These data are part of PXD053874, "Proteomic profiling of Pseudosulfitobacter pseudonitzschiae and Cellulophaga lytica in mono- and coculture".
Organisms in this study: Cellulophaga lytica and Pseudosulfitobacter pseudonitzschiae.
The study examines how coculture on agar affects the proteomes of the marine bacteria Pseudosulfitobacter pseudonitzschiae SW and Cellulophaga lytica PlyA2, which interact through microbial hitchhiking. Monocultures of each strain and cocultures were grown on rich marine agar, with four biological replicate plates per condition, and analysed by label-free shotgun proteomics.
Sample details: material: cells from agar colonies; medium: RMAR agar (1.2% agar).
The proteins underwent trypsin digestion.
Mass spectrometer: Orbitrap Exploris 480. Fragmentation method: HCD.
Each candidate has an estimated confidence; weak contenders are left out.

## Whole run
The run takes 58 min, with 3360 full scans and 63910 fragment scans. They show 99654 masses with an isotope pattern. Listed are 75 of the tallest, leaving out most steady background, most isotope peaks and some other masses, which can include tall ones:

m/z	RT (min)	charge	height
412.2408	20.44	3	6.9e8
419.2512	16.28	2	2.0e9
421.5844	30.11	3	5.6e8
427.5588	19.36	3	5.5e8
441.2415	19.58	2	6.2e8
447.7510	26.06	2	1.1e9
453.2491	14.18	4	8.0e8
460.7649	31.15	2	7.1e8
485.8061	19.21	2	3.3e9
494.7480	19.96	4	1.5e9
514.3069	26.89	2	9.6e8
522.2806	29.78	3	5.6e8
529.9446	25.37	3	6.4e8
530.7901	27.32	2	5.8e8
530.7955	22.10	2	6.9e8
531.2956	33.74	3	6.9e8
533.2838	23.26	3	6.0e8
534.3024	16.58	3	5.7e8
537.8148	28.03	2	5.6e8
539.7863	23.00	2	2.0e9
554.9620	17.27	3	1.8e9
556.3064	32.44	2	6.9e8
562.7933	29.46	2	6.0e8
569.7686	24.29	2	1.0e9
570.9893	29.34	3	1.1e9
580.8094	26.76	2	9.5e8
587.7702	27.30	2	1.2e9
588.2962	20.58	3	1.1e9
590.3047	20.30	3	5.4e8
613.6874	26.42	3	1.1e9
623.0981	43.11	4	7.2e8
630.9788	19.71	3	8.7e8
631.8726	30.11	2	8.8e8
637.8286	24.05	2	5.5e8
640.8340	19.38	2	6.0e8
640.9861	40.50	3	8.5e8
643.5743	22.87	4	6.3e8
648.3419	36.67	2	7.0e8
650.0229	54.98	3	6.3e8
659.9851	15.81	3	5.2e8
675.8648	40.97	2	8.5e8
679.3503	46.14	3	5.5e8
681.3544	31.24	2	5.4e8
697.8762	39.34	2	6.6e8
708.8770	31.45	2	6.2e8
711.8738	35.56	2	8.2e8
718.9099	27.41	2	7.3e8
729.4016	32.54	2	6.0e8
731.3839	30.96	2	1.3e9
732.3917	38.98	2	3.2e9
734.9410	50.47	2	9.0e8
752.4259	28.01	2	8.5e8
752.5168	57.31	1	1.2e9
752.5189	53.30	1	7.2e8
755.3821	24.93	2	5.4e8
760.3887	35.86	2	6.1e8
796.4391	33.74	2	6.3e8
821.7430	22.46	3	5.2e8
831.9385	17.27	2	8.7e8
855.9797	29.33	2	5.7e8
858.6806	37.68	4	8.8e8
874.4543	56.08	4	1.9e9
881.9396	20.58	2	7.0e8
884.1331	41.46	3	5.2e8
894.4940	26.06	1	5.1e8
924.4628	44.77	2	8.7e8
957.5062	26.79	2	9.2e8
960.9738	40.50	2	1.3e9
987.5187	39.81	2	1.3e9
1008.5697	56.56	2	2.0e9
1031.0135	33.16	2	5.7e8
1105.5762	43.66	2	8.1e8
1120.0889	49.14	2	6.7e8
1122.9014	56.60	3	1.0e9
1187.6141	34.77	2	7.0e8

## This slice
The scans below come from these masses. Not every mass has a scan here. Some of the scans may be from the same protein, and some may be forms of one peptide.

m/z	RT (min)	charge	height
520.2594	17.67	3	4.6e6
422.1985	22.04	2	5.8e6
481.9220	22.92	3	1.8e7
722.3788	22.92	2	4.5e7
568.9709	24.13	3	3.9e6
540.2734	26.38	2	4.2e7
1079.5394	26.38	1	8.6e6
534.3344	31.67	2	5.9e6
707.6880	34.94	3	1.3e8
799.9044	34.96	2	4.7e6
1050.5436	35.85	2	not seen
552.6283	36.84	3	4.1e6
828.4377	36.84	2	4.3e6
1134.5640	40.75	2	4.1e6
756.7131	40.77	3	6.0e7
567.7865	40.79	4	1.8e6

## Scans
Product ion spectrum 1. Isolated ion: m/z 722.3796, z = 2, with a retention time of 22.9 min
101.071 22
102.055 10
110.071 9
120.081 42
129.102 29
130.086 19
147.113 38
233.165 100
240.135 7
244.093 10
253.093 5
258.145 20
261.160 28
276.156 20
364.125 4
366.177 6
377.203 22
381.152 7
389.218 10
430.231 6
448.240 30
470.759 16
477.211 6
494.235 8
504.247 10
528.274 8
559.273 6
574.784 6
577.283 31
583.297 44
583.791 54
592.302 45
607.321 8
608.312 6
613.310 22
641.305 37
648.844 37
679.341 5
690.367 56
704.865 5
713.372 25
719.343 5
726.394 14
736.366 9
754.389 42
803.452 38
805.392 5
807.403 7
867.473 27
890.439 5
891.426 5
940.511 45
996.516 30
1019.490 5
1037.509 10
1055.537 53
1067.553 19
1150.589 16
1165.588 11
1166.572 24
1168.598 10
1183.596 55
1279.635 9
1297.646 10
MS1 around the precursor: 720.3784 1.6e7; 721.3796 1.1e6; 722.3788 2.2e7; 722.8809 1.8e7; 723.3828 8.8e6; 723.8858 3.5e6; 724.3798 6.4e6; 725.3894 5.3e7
Peptide call: FIQDHIIEATEK (prob. 0.99)
Annotated peaks: y1 = 147.113, y2 = 276.156, y3 = 377.203, y4 = 448.240, y5 = 577.283, y6 = 690.367, y7 = 803.452, y8 = 940.511, y8²⁺ = 470.759, y9 = 1055.537, y9²⁺ = 528.274, y10 = 1183.596, y10²⁺ = 592.302, y11²⁺ = 648.844, b2 = 261.160, b3 = 389.218, b4 = 504.247, b5 = 641.305, b6 = 754.389, b7 = 867.473, b8 = 996.516, b9 = 1067.553, b10 = 1168.598, b11 = 1297.646, y1-H2O = 129.102, y1-NH3 = 130.086, y2-H2O = 258.145, y4-H2O = 430.231, y5-H2O = 559.273, y10-H2O = 1165.588, y10-NH3 = 1166.572, y10-H2O²⁺ = 583.297, y10-NH3²⁺ = 583.791, b10-H2O = 1150.589, b11-H2O = 1279.635, a2 = 233.165, a5 = 613.310, a6 = 726.394, precursor-H2O²⁺ = 713.372, int. QD = 244.093, int. DH = 253.093, int. DHI = 366.177, int. QDH = 381.152, int. IQDH = 494.235, imm(Q) = 101.071, imm(E) = 102.055, imm(H) = 110.071, imm(F) = 120.081

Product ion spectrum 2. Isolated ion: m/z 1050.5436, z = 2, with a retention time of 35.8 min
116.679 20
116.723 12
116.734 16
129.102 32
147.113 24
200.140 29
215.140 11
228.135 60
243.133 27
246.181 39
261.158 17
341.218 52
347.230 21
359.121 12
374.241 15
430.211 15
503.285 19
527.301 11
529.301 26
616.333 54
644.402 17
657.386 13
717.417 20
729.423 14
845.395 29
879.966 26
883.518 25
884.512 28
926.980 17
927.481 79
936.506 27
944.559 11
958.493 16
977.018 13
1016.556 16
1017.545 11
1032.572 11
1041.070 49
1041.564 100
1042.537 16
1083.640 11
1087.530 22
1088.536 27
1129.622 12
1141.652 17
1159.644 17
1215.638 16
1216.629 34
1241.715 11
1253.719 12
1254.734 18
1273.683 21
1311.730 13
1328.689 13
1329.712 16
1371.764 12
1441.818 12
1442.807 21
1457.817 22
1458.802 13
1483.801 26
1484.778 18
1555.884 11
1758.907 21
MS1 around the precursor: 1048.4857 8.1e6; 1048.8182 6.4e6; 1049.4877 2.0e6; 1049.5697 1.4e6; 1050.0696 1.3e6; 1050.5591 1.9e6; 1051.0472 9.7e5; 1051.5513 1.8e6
Peptide call: ELIQDDLNTNNLTLELNK (prob. 0.99)
Annotated peaks: y1 = 147.113, y2 = 261.158, y3 = 374.241, y4 = 503.285, y6 = 717.417, y8 = 944.559, y10 = 1159.644, y11 = 1273.683, b2 = 243.133, y1-H2O = 129.102, y9-NH3 = 1041.564, y13-H2O = 1483.801, y13-NH3 = 1484.778, y17-H2O²⁺ = 977.018, a2 = 215.140, int. QDD = 359.121

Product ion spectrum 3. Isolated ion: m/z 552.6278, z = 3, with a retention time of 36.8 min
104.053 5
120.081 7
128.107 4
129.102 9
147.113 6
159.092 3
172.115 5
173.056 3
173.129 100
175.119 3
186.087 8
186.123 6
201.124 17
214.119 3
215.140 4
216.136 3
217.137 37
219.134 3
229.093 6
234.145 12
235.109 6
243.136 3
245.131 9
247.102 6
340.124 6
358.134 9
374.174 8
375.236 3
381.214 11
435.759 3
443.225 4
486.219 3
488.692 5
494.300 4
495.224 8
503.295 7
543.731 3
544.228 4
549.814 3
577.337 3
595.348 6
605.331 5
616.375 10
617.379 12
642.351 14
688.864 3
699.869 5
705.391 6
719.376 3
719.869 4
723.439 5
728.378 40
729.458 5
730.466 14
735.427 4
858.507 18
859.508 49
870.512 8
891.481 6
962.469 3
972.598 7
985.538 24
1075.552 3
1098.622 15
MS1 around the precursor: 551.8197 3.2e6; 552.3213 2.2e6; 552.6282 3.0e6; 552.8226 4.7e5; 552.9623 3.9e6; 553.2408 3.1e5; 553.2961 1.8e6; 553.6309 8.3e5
Peptide call: SLGDGQIDFKTIFSK (prob. 0.99)
Annotated peaks: y1 = 147.113, y2 = 234.145, y3 = 381.214, y4 = 494.300, y5 = 595.348, y6 = 723.439, y7 = 870.512, y7²⁺ = 435.759, y8 = 985.538, y9 = 1098.622, y9²⁺ = 549.814, y11²⁺ = 642.351, y12²⁺ = 699.869, y13²⁺ = 728.378, b2 = 201.124, y1-H2O = 129.102, y2-H2O = 216.136, y5-H2O = 577.337, y10-NH3²⁺ = 605.331, y13-H2O²⁺ = 719.376, y13-NH3²⁺ = 719.869, a2 = 173.129, int. GD = 173.056, int. GQ = 186.087, int. TI = 215.140, int. FS = 235.109, int. GDGQ = 358.134, imm(F) = 120.081
Likely also present: MIEILQSLR (2+), giving y1 = 175.119, b2 = 245.131, b3 = 374.174, y3 = 375.236, y4 = 503.295, y5 = 616.375, y6 = 729.458, y7 = 858.507

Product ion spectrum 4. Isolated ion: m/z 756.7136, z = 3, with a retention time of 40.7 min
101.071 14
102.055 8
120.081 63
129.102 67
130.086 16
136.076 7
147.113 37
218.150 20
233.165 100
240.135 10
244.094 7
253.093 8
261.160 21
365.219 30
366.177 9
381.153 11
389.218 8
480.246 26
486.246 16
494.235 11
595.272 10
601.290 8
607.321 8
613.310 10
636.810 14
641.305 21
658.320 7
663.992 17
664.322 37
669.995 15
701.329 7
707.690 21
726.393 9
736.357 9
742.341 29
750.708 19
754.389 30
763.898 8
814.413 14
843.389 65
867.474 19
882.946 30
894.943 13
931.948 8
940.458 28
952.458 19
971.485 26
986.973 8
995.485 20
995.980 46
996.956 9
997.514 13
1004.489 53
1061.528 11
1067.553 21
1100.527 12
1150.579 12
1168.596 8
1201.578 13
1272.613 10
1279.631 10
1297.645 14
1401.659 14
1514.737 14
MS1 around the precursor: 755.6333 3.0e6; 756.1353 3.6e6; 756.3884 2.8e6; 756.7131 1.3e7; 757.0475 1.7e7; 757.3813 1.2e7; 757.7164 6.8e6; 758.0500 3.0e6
Against scan 1, the neutral mass is about 824.37 Da heavier. Shared peaks include that scan's b3, b5, b6, b7, b9, b10, b11 and y1. Shifted by that mass: that scan's y2 to 1100.527 (y9 here), y3 to 1201.578 (y10 here), y4 to 1272.613 (y11 here), y5 to 1401.659 (y12 here), y6 to 1514.737 (y13 here).
Peptide call: FIQDHIIEATEKTFDDFAK (prob. 0.99)
Annotated peaks: y1 = 147.113, y2 = 218.150, y3 = 365.219, y4 = 480.246, y5 = 595.272, y6 = 742.341, y7 = 843.389, y8 = 971.485, y8²⁺ = 486.246, y9 = 1100.527, y10 = 1201.578, y10²⁺ = 601.290, y11 = 1272.613, y11²⁺ = 636.810, y12 = 1401.659, y12²⁺ = 701.329, y13 = 1514.737, y14²⁺ = 814.413, y15²⁺ = 882.946, y16²⁺ = 940.458, y17²⁺ = 1004.489, y17³⁺ = 669.995, y18³⁺ = 707.690, b2 = 261.160, b3 = 389.218, b5 = 641.305, b6 = 754.389, b7 = 867.474, b9 = 1067.553, b10 = 1168.596, b11 = 1297.645, b13²⁺ = 763.898, b15²⁺ = 894.943, b16²⁺ = 952.458, y1-H2O = 129.102, y1-NH3 = 130.086, y16-NH3²⁺ = 931.948, y17-H2O²⁺ = 995.485, y17-NH3²⁺ = 995.980, b11-H2O = 1279.631, a2 = 233.165, a5 = 613.310, a6 = 726.393, precursor-H2O³⁺ = 750.708, int. QD = 244.094, int. DH = 253.093, int. DHI = 366.177, int. QDH = 381.153, int. IQDH = 494.235, imm(Q) = 101.071, imm(E) = 102.055, imm(F) = 120.081

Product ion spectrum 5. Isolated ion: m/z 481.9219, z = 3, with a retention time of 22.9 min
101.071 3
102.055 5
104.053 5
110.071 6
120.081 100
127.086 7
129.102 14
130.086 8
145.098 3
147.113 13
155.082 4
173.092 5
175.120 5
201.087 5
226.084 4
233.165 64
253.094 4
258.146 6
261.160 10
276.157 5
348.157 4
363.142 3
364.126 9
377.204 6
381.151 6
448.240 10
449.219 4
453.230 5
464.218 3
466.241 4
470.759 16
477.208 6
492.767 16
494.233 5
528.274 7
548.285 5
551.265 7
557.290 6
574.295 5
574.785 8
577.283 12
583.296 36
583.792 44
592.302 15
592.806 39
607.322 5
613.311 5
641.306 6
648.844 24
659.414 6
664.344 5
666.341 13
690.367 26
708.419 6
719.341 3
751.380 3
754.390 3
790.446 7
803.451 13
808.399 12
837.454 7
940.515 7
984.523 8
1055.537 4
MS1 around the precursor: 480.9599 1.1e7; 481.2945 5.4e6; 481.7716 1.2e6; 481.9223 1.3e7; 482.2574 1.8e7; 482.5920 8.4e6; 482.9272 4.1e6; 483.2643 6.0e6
The same neutral mass as scan 1, in a different charge state and at about the same time. Shared peaks include scan 1's y6, y7, y8, y8²⁺, y9, y9²⁺, y10²⁺ and y11²⁺.
Peptide call: FIQDHIIEATEK (prob. 0.99)
Annotated peaks: y1 = 147.113, y2 = 276.157, y3 = 377.204, y4 = 448.240, y5 = 577.283, y6 = 690.367, y7 = 803.451, y8 = 940.515, y8²⁺ = 470.759, y9 = 1055.537, y9²⁺ = 528.274, y10²⁺ = 592.302, y11²⁺ = 648.844, b2 = 261.160, b5 = 641.306, b6 = 754.390, y1-H2O = 129.102, y1-NH3 = 130.086, y2-H2O = 258.146, y10-H2O²⁺ = 583.296, y10-NH3²⁺ = 583.792, a2 = 233.165, a5 = 613.311, int. AT-CO = 145.098, int. AT-H2O = 155.082, int. AT = 173.092, int. EA = 201.087, int. DH = 253.094, int. QDH = 381.151, int. IQDH = 494.233, imm(Q) = 101.071, imm(E) = 102.055, imm(H) = 110.071, imm(F) = 120.081

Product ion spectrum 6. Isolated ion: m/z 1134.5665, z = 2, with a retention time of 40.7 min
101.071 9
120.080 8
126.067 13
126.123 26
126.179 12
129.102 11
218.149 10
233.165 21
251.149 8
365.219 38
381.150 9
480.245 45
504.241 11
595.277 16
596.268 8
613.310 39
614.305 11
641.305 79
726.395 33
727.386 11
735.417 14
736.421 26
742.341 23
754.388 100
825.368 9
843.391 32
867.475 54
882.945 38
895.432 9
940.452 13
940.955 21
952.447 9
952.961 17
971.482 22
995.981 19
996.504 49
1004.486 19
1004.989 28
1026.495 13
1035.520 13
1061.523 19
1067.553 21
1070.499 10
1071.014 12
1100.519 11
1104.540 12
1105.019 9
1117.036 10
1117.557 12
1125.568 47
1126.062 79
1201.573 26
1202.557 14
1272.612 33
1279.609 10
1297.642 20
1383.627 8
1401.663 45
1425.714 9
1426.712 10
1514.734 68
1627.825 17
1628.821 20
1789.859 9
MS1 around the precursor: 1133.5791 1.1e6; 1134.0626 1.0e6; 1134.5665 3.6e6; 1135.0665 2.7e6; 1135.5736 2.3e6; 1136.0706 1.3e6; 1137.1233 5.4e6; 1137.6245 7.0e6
Same neutral mass as scan 4, in a different charge state and at about the same time. The peaks in common include scan 4's y9, y10, y11, y12, y13, y15²⁺, y16²⁺ and y17²⁺.
Peptide call: FIQDHIIEATEKTFDDFAK (prob. 0.99)
Annotated peaks: y2 = 218.149, y3 = 365.219, y4 = 480.245, y5 = 595.277, y6 = 742.341, y7 = 843.391, y8 = 971.482, y9 = 1100.519, y10 = 1201.573, y11 = 1272.612, y12 = 1401.663, y13 = 1514.734, y14 = 1627.825, y15²⁺ = 882.945, y16²⁺ = 940.452, y17²⁺ = 1004.486, b4 = 504.241, b5 = 641.305, b6 = 754.388, b7 = 867.475, b8 = 996.504, b9 = 1067.553, b11 = 1297.642, b16²⁺ = 952.447, b18²⁺ = 1061.523, y1-H2O = 129.102, y7-H2O = 825.368, y12-H2O = 1383.627, y17-NH3²⁺ = 995.981, a2 = 233.165, a5 = 613.310, a6 = 726.395, precursor-H2O²⁺ = 1125.568, precursor-NH3²⁺ = 1126.062, int. HI = 251.149, int. QDH = 381.150, imm(Q) = 101.071, imm(F) = 120.080, y16²⁺ M+1 = 940.955, y17²⁺ M+1 = 1004.989, y14 M+1 = 1628.821

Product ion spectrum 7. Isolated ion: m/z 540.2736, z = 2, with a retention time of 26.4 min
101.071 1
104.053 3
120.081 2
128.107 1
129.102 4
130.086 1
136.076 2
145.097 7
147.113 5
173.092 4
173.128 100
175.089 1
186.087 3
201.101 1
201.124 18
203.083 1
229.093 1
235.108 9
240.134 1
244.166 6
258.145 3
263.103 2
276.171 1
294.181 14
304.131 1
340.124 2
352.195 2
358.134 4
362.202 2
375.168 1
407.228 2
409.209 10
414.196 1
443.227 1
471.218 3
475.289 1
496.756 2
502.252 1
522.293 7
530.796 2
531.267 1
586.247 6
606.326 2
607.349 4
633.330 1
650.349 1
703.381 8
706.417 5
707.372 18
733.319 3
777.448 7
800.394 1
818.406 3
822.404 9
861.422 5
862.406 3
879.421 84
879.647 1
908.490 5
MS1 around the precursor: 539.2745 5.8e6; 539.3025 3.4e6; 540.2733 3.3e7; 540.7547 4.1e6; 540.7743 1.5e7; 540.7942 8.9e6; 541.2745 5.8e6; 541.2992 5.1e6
Relative to scan 3, the neutral mass is about 576.33 Da lighter. The peaks in common include that scan's b2 and y1. Shifted by that mass: scan 3's y7 to 294.181 (y2 here), y8 to 409.209 (y3 here), y9 to 522.293 (y4 here).
Peptide call: SLGDGQIDFK (prob. 0.99)
Annotated peaks: y1 = 147.113, y2 = 294.181, y3 = 409.209, y4 = 522.293, y5 = 650.349, y6 = 707.372, y7 = 822.404, y8 = 879.421, y9²⁺ = 496.756, b2 = 201.124, b3 = 258.145, y1-H2O = 129.102, y1-NH3 = 130.086, y2-H2O = 276.171, y5-NH3 = 633.330, b3-H2O = 240.134, a2 = 173.128, precursor-H2O²⁺ = 531.267, int. GQ = 186.087, int. DF-CO = 235.108, int. DF = 263.103, int. GDGQ = 358.134, int. DGQI = 414.196, imm(Q) = 101.071, imm(F) = 120.081
Likely also present: TAMAVSLYPK (2+), giving b2 = 173.092, y2 = 244.166, b3 = 304.131, b4 = 375.168, y3 = 407.228, y5 = 607.349, y6 = 706.417, y7 = 777.448, y8 = 908.490

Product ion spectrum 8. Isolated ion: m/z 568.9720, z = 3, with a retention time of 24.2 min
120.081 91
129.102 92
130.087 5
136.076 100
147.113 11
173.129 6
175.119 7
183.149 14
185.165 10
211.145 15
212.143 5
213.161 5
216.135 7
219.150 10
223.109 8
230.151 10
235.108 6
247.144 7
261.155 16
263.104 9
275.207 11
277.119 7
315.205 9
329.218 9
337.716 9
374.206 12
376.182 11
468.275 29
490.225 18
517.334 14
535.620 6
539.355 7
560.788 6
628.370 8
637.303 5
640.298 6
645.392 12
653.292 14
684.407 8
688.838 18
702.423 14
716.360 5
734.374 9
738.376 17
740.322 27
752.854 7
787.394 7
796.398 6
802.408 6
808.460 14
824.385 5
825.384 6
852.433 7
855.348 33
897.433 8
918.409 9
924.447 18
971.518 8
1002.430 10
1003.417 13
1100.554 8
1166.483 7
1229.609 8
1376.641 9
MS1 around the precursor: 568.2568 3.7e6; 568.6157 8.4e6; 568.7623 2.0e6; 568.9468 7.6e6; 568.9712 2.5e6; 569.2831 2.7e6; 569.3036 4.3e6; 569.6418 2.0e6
Peptide call: TKVFEEYYQLEKK (prob. 0.90)
Annotated peaks: y1 = 147.113, y2 = 275.207, y4 = 517.334, y5 = 645.392, y6 = 808.460, y7 = 971.518, y8 = 1100.554, y9 = 1229.609, y10²⁺ = 688.838, y11²⁺ = 738.376, y12²⁺ = 802.408, b2 = 230.151, b3 = 329.218, b6 = 734.374, b7 = 897.433, y1-H2O = 129.102, y1-NH3 = 130.087, y5-NH3 = 628.370, b2-H2O = 212.143, b6-H2O = 716.360, int. VF-CO = 219.150, int. VF = 247.144, int. FE = 277.119, imm(F) = 120.081, imm(Y) = 136.076
Likely also present: LSKPIYFDSYNDNK (3+), giving y2 = 261.155, y3 = 376.182, y4 = 490.225, b5 = 539.355, y5 = 653.292, b6 = 702.423, y6 = 740.322, y7 = 855.348

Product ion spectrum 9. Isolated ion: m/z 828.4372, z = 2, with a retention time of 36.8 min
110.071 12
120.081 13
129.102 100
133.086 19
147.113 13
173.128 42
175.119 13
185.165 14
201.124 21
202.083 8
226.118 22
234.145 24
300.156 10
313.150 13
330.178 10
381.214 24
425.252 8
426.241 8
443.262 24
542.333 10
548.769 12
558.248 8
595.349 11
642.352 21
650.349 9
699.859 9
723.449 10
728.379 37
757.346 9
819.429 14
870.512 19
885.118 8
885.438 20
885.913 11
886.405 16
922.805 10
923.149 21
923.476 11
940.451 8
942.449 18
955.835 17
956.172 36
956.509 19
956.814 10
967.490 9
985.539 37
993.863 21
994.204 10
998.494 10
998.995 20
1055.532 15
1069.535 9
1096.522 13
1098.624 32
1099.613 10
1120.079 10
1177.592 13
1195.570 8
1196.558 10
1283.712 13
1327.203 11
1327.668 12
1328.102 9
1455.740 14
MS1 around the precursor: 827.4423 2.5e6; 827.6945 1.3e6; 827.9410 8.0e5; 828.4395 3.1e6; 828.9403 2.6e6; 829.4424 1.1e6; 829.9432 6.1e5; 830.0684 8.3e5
The same neutral mass as scan 3, at another charge and at about the same time. The peaks in common include scan 3's y5, y6, y7, y8, y9, y11²⁺, y12²⁺ and y13²⁺.
Peptide call: SLGDGQIDFKTIFSK (prob. 0.99)
Annotated peaks: y1 = 147.113, y2 = 234.145, y3 = 381.214, y5 = 595.349, y6 = 723.449, y7 = 870.512, y8 = 985.539, y9 = 1098.624, y11 = 1283.712, y11²⁺ = 642.352, y12²⁺ = 699.859, y13 = 1455.740, y13²⁺ = 728.379, b2 = 201.124, b6 = 558.248, y1-H2O = 129.102, a2 = 173.128, precursor-H2O²⁺ = 819.429, imm(F) = 120.081

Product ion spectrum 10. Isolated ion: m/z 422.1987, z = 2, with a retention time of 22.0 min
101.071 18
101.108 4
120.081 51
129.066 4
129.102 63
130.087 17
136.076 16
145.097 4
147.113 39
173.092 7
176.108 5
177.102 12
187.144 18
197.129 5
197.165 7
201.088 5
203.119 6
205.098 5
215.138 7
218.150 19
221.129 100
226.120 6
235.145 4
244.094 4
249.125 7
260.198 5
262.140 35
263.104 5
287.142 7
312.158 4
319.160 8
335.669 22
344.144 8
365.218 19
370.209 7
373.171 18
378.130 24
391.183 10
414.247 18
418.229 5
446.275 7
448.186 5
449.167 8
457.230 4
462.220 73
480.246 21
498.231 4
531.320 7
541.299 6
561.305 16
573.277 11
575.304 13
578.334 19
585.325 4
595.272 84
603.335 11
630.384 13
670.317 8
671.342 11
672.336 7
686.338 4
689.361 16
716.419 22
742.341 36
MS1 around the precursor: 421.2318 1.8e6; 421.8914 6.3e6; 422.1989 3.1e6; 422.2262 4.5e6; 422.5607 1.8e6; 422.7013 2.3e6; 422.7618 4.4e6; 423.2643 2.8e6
Against scan 6, the neutral mass is about 1424.74 Da lighter. The peaks in common include that scan's y2, y3, y4, y5 and y6.
Peptide call: TFDDFAK (prob. 0.99)
Annotated peaks: y1 = 147.113, y2 = 218.150, y3 = 365.218, y4 = 480.246, y5 = 595.272, y6 = 742.341, b2 = 249.125, y1-H2O = 129.102, y1-NH3 = 130.087, a2 = 221.129, int. FDD = 378.130, int. DDFA = 449.167, imm(K) = 101.108, imm(F) = 120.081
Likely also present: KIGFDQIAEDK (3+), giving y2 = 262.140, y3 = 391.183, b4 = 446.275, y4 = 462.220, b5 = 561.305, y5 = 575.304, b6 = 689.361

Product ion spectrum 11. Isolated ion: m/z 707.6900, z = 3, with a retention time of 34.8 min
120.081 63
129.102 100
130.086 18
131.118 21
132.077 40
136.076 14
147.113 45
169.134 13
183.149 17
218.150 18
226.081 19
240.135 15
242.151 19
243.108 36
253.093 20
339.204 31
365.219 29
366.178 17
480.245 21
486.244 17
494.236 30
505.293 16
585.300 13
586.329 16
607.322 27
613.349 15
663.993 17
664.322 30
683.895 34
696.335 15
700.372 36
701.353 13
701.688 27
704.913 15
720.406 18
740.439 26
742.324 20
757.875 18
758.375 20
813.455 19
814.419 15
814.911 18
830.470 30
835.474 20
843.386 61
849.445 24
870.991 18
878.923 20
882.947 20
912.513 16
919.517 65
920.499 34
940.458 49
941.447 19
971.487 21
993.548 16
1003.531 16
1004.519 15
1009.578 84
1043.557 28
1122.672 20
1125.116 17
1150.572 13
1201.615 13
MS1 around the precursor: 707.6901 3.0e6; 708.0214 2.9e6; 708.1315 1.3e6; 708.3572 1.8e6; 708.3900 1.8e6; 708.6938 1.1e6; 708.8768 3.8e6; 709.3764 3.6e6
Against scan 6, this peptide measures about 147.07 Da lighter. The peaks in common include that scan's y2, y3, y4, y7, y8, y15²⁺ and y16²⁺. Moved by the same mass: scan 6's b5 to 494.236 (b4 here), b6 to 607.322 (b5 here), b7 to 720.406 (b6 here), b8 to 849.445 (b7 here), b11 to 1150.572 (b10 here).
Peptide call: IQDHIIEATEKTFDDFAK (prob. 0.99)
Annotated peaks: y1 = 147.113, y2 = 218.150, y3 = 365.219, y4 = 480.245, y7 = 843.386, y8 = 971.487, y8²⁺ = 486.244, y13²⁺ = 757.875, y14²⁺ = 814.419, y15²⁺ = 882.947, y16²⁺ = 940.458, b2 = 242.151, b4 = 494.236, b5 = 607.322, b6 = 720.406, b7 = 849.445, b10 = 1150.572, b15²⁺ = 878.923, y1-H2O = 129.102, y1-NH3 = 130.086, b9-H2O = 1003.531, b9-NH3 = 1004.519, precursor-H2O³⁺ = 701.688, int. DHI = 366.178, imm(F) = 120.081, y13²⁺ M+1 = 758.375

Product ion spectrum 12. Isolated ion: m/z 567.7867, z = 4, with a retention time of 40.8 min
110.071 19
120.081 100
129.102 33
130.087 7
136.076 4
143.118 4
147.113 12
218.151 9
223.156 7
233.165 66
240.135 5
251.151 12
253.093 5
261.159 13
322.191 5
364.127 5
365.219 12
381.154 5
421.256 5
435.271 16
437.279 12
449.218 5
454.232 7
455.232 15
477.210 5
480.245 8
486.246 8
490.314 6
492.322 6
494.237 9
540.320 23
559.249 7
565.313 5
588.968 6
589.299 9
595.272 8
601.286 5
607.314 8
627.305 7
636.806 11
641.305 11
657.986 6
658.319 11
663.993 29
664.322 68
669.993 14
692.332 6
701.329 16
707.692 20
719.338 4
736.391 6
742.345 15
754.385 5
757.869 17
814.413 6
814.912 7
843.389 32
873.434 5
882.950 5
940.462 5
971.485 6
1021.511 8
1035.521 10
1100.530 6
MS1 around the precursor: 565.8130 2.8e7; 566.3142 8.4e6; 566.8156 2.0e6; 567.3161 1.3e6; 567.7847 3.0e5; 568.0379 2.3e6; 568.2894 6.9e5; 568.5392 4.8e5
Same neutral mass as scan 6, at another charge and at about the same time. Shared peaks include scan 6's y4, y5, y6, y7, y8, y9, y15²⁺ and y16²⁺.
Peptide call: FIQDHIIEATEKTFDDFAK (prob. 0.99)
Annotated peaks: y1 = 147.113, y2 = 218.151, y3 = 365.219, y4 = 480.245, y5 = 595.272, y6 = 742.345, y7 = 843.389, y8 = 971.485, y8²⁺ = 486.246, y9 = 1100.530, y10²⁺ = 601.286, y11²⁺ = 636.806, y12²⁺ = 701.329, y13²⁺ = 757.869, y14²⁺ = 814.413, y15²⁺ = 882.950, y15³⁺ = 588.968, y16²⁺ = 940.462, y16³⁺ = 627.305, y17³⁺ = 669.993, y18³⁺ = 707.692, b2 = 261.159, b5 = 641.305, b6 = 754.385, y1-H2O = 129.102, y1-NH3 = 130.087, y12-H2O²⁺ = 692.332, b6-H2O = 736.391, a2 = 233.165, int. HI-CO = 223.156, int. HI = 251.151, int. DH = 253.093, int. QDH = 381.154, int. IQDH = 494.237, imm(H) = 110.071, imm(F) = 120.081, y15³⁺ M+1 = 589.299, y14²⁺ M+1 = 814.912

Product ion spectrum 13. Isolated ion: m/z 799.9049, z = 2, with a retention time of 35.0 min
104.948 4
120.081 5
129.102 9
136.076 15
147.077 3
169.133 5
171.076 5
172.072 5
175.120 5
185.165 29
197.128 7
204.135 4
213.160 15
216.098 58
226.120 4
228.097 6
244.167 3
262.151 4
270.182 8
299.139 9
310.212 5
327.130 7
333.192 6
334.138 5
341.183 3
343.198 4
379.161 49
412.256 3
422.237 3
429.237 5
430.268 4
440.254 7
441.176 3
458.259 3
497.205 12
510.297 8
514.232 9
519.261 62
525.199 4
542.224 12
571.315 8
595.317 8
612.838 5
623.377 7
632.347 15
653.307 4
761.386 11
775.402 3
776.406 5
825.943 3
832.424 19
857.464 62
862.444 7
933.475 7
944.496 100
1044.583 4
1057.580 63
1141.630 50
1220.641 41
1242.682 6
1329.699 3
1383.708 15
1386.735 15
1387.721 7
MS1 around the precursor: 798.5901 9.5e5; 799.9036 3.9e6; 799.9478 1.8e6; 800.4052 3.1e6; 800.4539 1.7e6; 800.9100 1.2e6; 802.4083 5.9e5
Peptide call: TNYYISPQIWASR (prob. 0.99)
Annotated peaks: y1 = 175.120, y2 = 262.151, y3 = 333.192, y5 = 632.347, y7 = 857.464, y7²⁺ = 429.237, y8 = 944.496, y9 = 1057.580, y10 = 1220.641, y11 = 1383.708, b2 = 216.098, b3 = 379.161, b4 = 542.224, b4-NH3 = 525.199, a4 = 514.232, int. PQ = 226.120, int. NYY = 441.176, imm(Y) = 136.076
Likely also present: LVGSTPVLAEIPSMGK (2+), giving y2 = 204.135, b2 = 213.160, b3 = 270.182, b5 = 458.259, y5 = 519.261, y7 = 761.386, y8 = 832.424, y10 = 1044.583, y11 = 1141.630, y12 = 1242.682, y14 = 1386.735

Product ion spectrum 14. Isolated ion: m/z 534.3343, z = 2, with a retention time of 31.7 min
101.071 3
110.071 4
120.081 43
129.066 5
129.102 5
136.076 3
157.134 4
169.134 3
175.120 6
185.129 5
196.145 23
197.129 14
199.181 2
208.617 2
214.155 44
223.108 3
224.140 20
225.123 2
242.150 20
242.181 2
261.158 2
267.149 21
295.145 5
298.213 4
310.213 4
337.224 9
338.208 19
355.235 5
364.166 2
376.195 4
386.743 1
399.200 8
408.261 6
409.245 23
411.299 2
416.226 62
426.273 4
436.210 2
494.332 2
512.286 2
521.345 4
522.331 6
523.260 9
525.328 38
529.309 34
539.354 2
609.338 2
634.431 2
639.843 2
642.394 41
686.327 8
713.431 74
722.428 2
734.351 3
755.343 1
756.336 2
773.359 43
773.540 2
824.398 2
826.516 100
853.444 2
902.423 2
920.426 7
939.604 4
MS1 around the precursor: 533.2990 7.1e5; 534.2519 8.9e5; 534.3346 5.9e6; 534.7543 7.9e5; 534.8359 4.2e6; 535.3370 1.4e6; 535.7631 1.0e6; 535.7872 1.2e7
Peptide call: QIIALLPGSR (prob. 0.99)
Annotated peaks: y1 = 175.120, y4 = 416.226, y5 = 529.309, y6 = 642.394, y7 = 713.431, y8 = 826.516, y9 = 939.604, b2 = 242.150, b3 = 355.235, b4 = 426.273, b5 = 539.354, y4-NH3 = 399.200, y5-NH3 = 512.286, b2-H2O = 224.140, b2-NH3 = 225.123, b3-H2O = 337.224, b3-NH3 = 338.208, b4-H2O = 408.261, b4-NH3 = 409.245, b5-H2O = 521.345, b5-NH3 = 522.331, b6-H2O = 634.431, a1 = 101.071, a2 = 214.155, precursor-H2O²⁺ = 525.328, int. IA-CO = 157.134, int. IA = 185.129, int. IIA = 298.213, int. IIAL = 411.299

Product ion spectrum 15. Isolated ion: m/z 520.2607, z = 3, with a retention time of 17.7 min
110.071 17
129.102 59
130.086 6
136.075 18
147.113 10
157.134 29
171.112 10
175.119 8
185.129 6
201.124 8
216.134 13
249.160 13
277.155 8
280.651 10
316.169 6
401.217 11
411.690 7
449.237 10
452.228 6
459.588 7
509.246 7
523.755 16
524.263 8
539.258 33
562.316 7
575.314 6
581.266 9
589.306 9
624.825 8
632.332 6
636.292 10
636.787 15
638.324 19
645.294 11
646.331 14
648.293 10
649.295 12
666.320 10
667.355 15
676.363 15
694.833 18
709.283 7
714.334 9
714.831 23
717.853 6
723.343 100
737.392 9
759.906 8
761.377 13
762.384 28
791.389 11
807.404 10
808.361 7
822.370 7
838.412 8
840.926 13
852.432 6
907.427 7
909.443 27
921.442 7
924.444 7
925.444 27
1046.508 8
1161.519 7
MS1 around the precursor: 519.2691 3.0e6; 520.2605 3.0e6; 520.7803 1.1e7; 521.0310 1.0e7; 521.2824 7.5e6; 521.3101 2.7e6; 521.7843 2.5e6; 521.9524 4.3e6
Peptide call: unassigned

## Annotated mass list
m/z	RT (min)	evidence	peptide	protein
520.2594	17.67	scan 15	unknown	-
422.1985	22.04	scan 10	TFDDFAK	Xylose isomerase domain-containing protein TIM barrel (F0RAT1)
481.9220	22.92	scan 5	FIQDHIIEATEK	Xylose isomerase domain-containing protein TIM barrel (F0RAT1)
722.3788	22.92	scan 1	FIQDHIIEATEK	Xylose isomerase domain-containing protein TIM barrel (F0RAT1)
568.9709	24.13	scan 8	TKVFEEYYQLEKK	Lipid-A-disaccharide synthase (F0RCE1)
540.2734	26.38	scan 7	SLGDGQIDFK	Xylose isomerase domain-containing protein TIM barrel (F0RAT1)
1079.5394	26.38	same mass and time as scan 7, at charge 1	SLGDGQIDFK	Xylose isomerase domain-containing protein TIM barrel (F0RAT1)
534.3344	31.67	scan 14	QIIALLPGSR	Lipid-A-disaccharide synthase (F0RCE1)
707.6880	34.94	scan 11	IQDHIIEATEKTFDDFAK	Xylose isomerase domain-containing protein TIM barrel (F0RAT1)
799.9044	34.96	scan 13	TNYYISPQIWASR	Lipid-A-disaccharide synthase (F0RCE1)
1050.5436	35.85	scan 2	ELIQDDLNTNNLTLELNK	Lipid-A-disaccharide synthase (F0RCE1)
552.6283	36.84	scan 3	SLGDGQIDFKTIFSK	Xylose isomerase domain-containing protein TIM barrel (F0RAT1)
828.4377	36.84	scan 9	SLGDGQIDFKTIFSK	Xylose isomerase domain-containing protein TIM barrel (F0RAT1)
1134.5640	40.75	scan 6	FIQDHIIEATEKTFDDFAK	Xylose isomerase domain-containing protein TIM barrel (F0RAT1)
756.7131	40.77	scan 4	FIQDHIIEATEKTFDDFAK	Xylose isomerase domain-containing protein TIM barrel (F0RAT1)
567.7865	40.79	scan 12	FIQDHIIEATEKTFDDFAK	Xylose isomerase domain-containing protein TIM barrel (F0RAT1)

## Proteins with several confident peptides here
- Scans 1, 3, 4, 5, 6, 7, 9, 10, 11 and 12: 6 peptides of Xylose isomerase domain-containing protein TIM barrel (Celly_1663, F0RAT1). These scans cover residues 273-287 and 318-336 of its 350 residues.
- Scans 2, 8, 13 and 14: 4 peptides of Lipid-A-disaccharide synthase (Celly_0786, F0RCE1). These scans cover residues 111-123, 189-198, 315-332 and 340-352 of its 374 residues.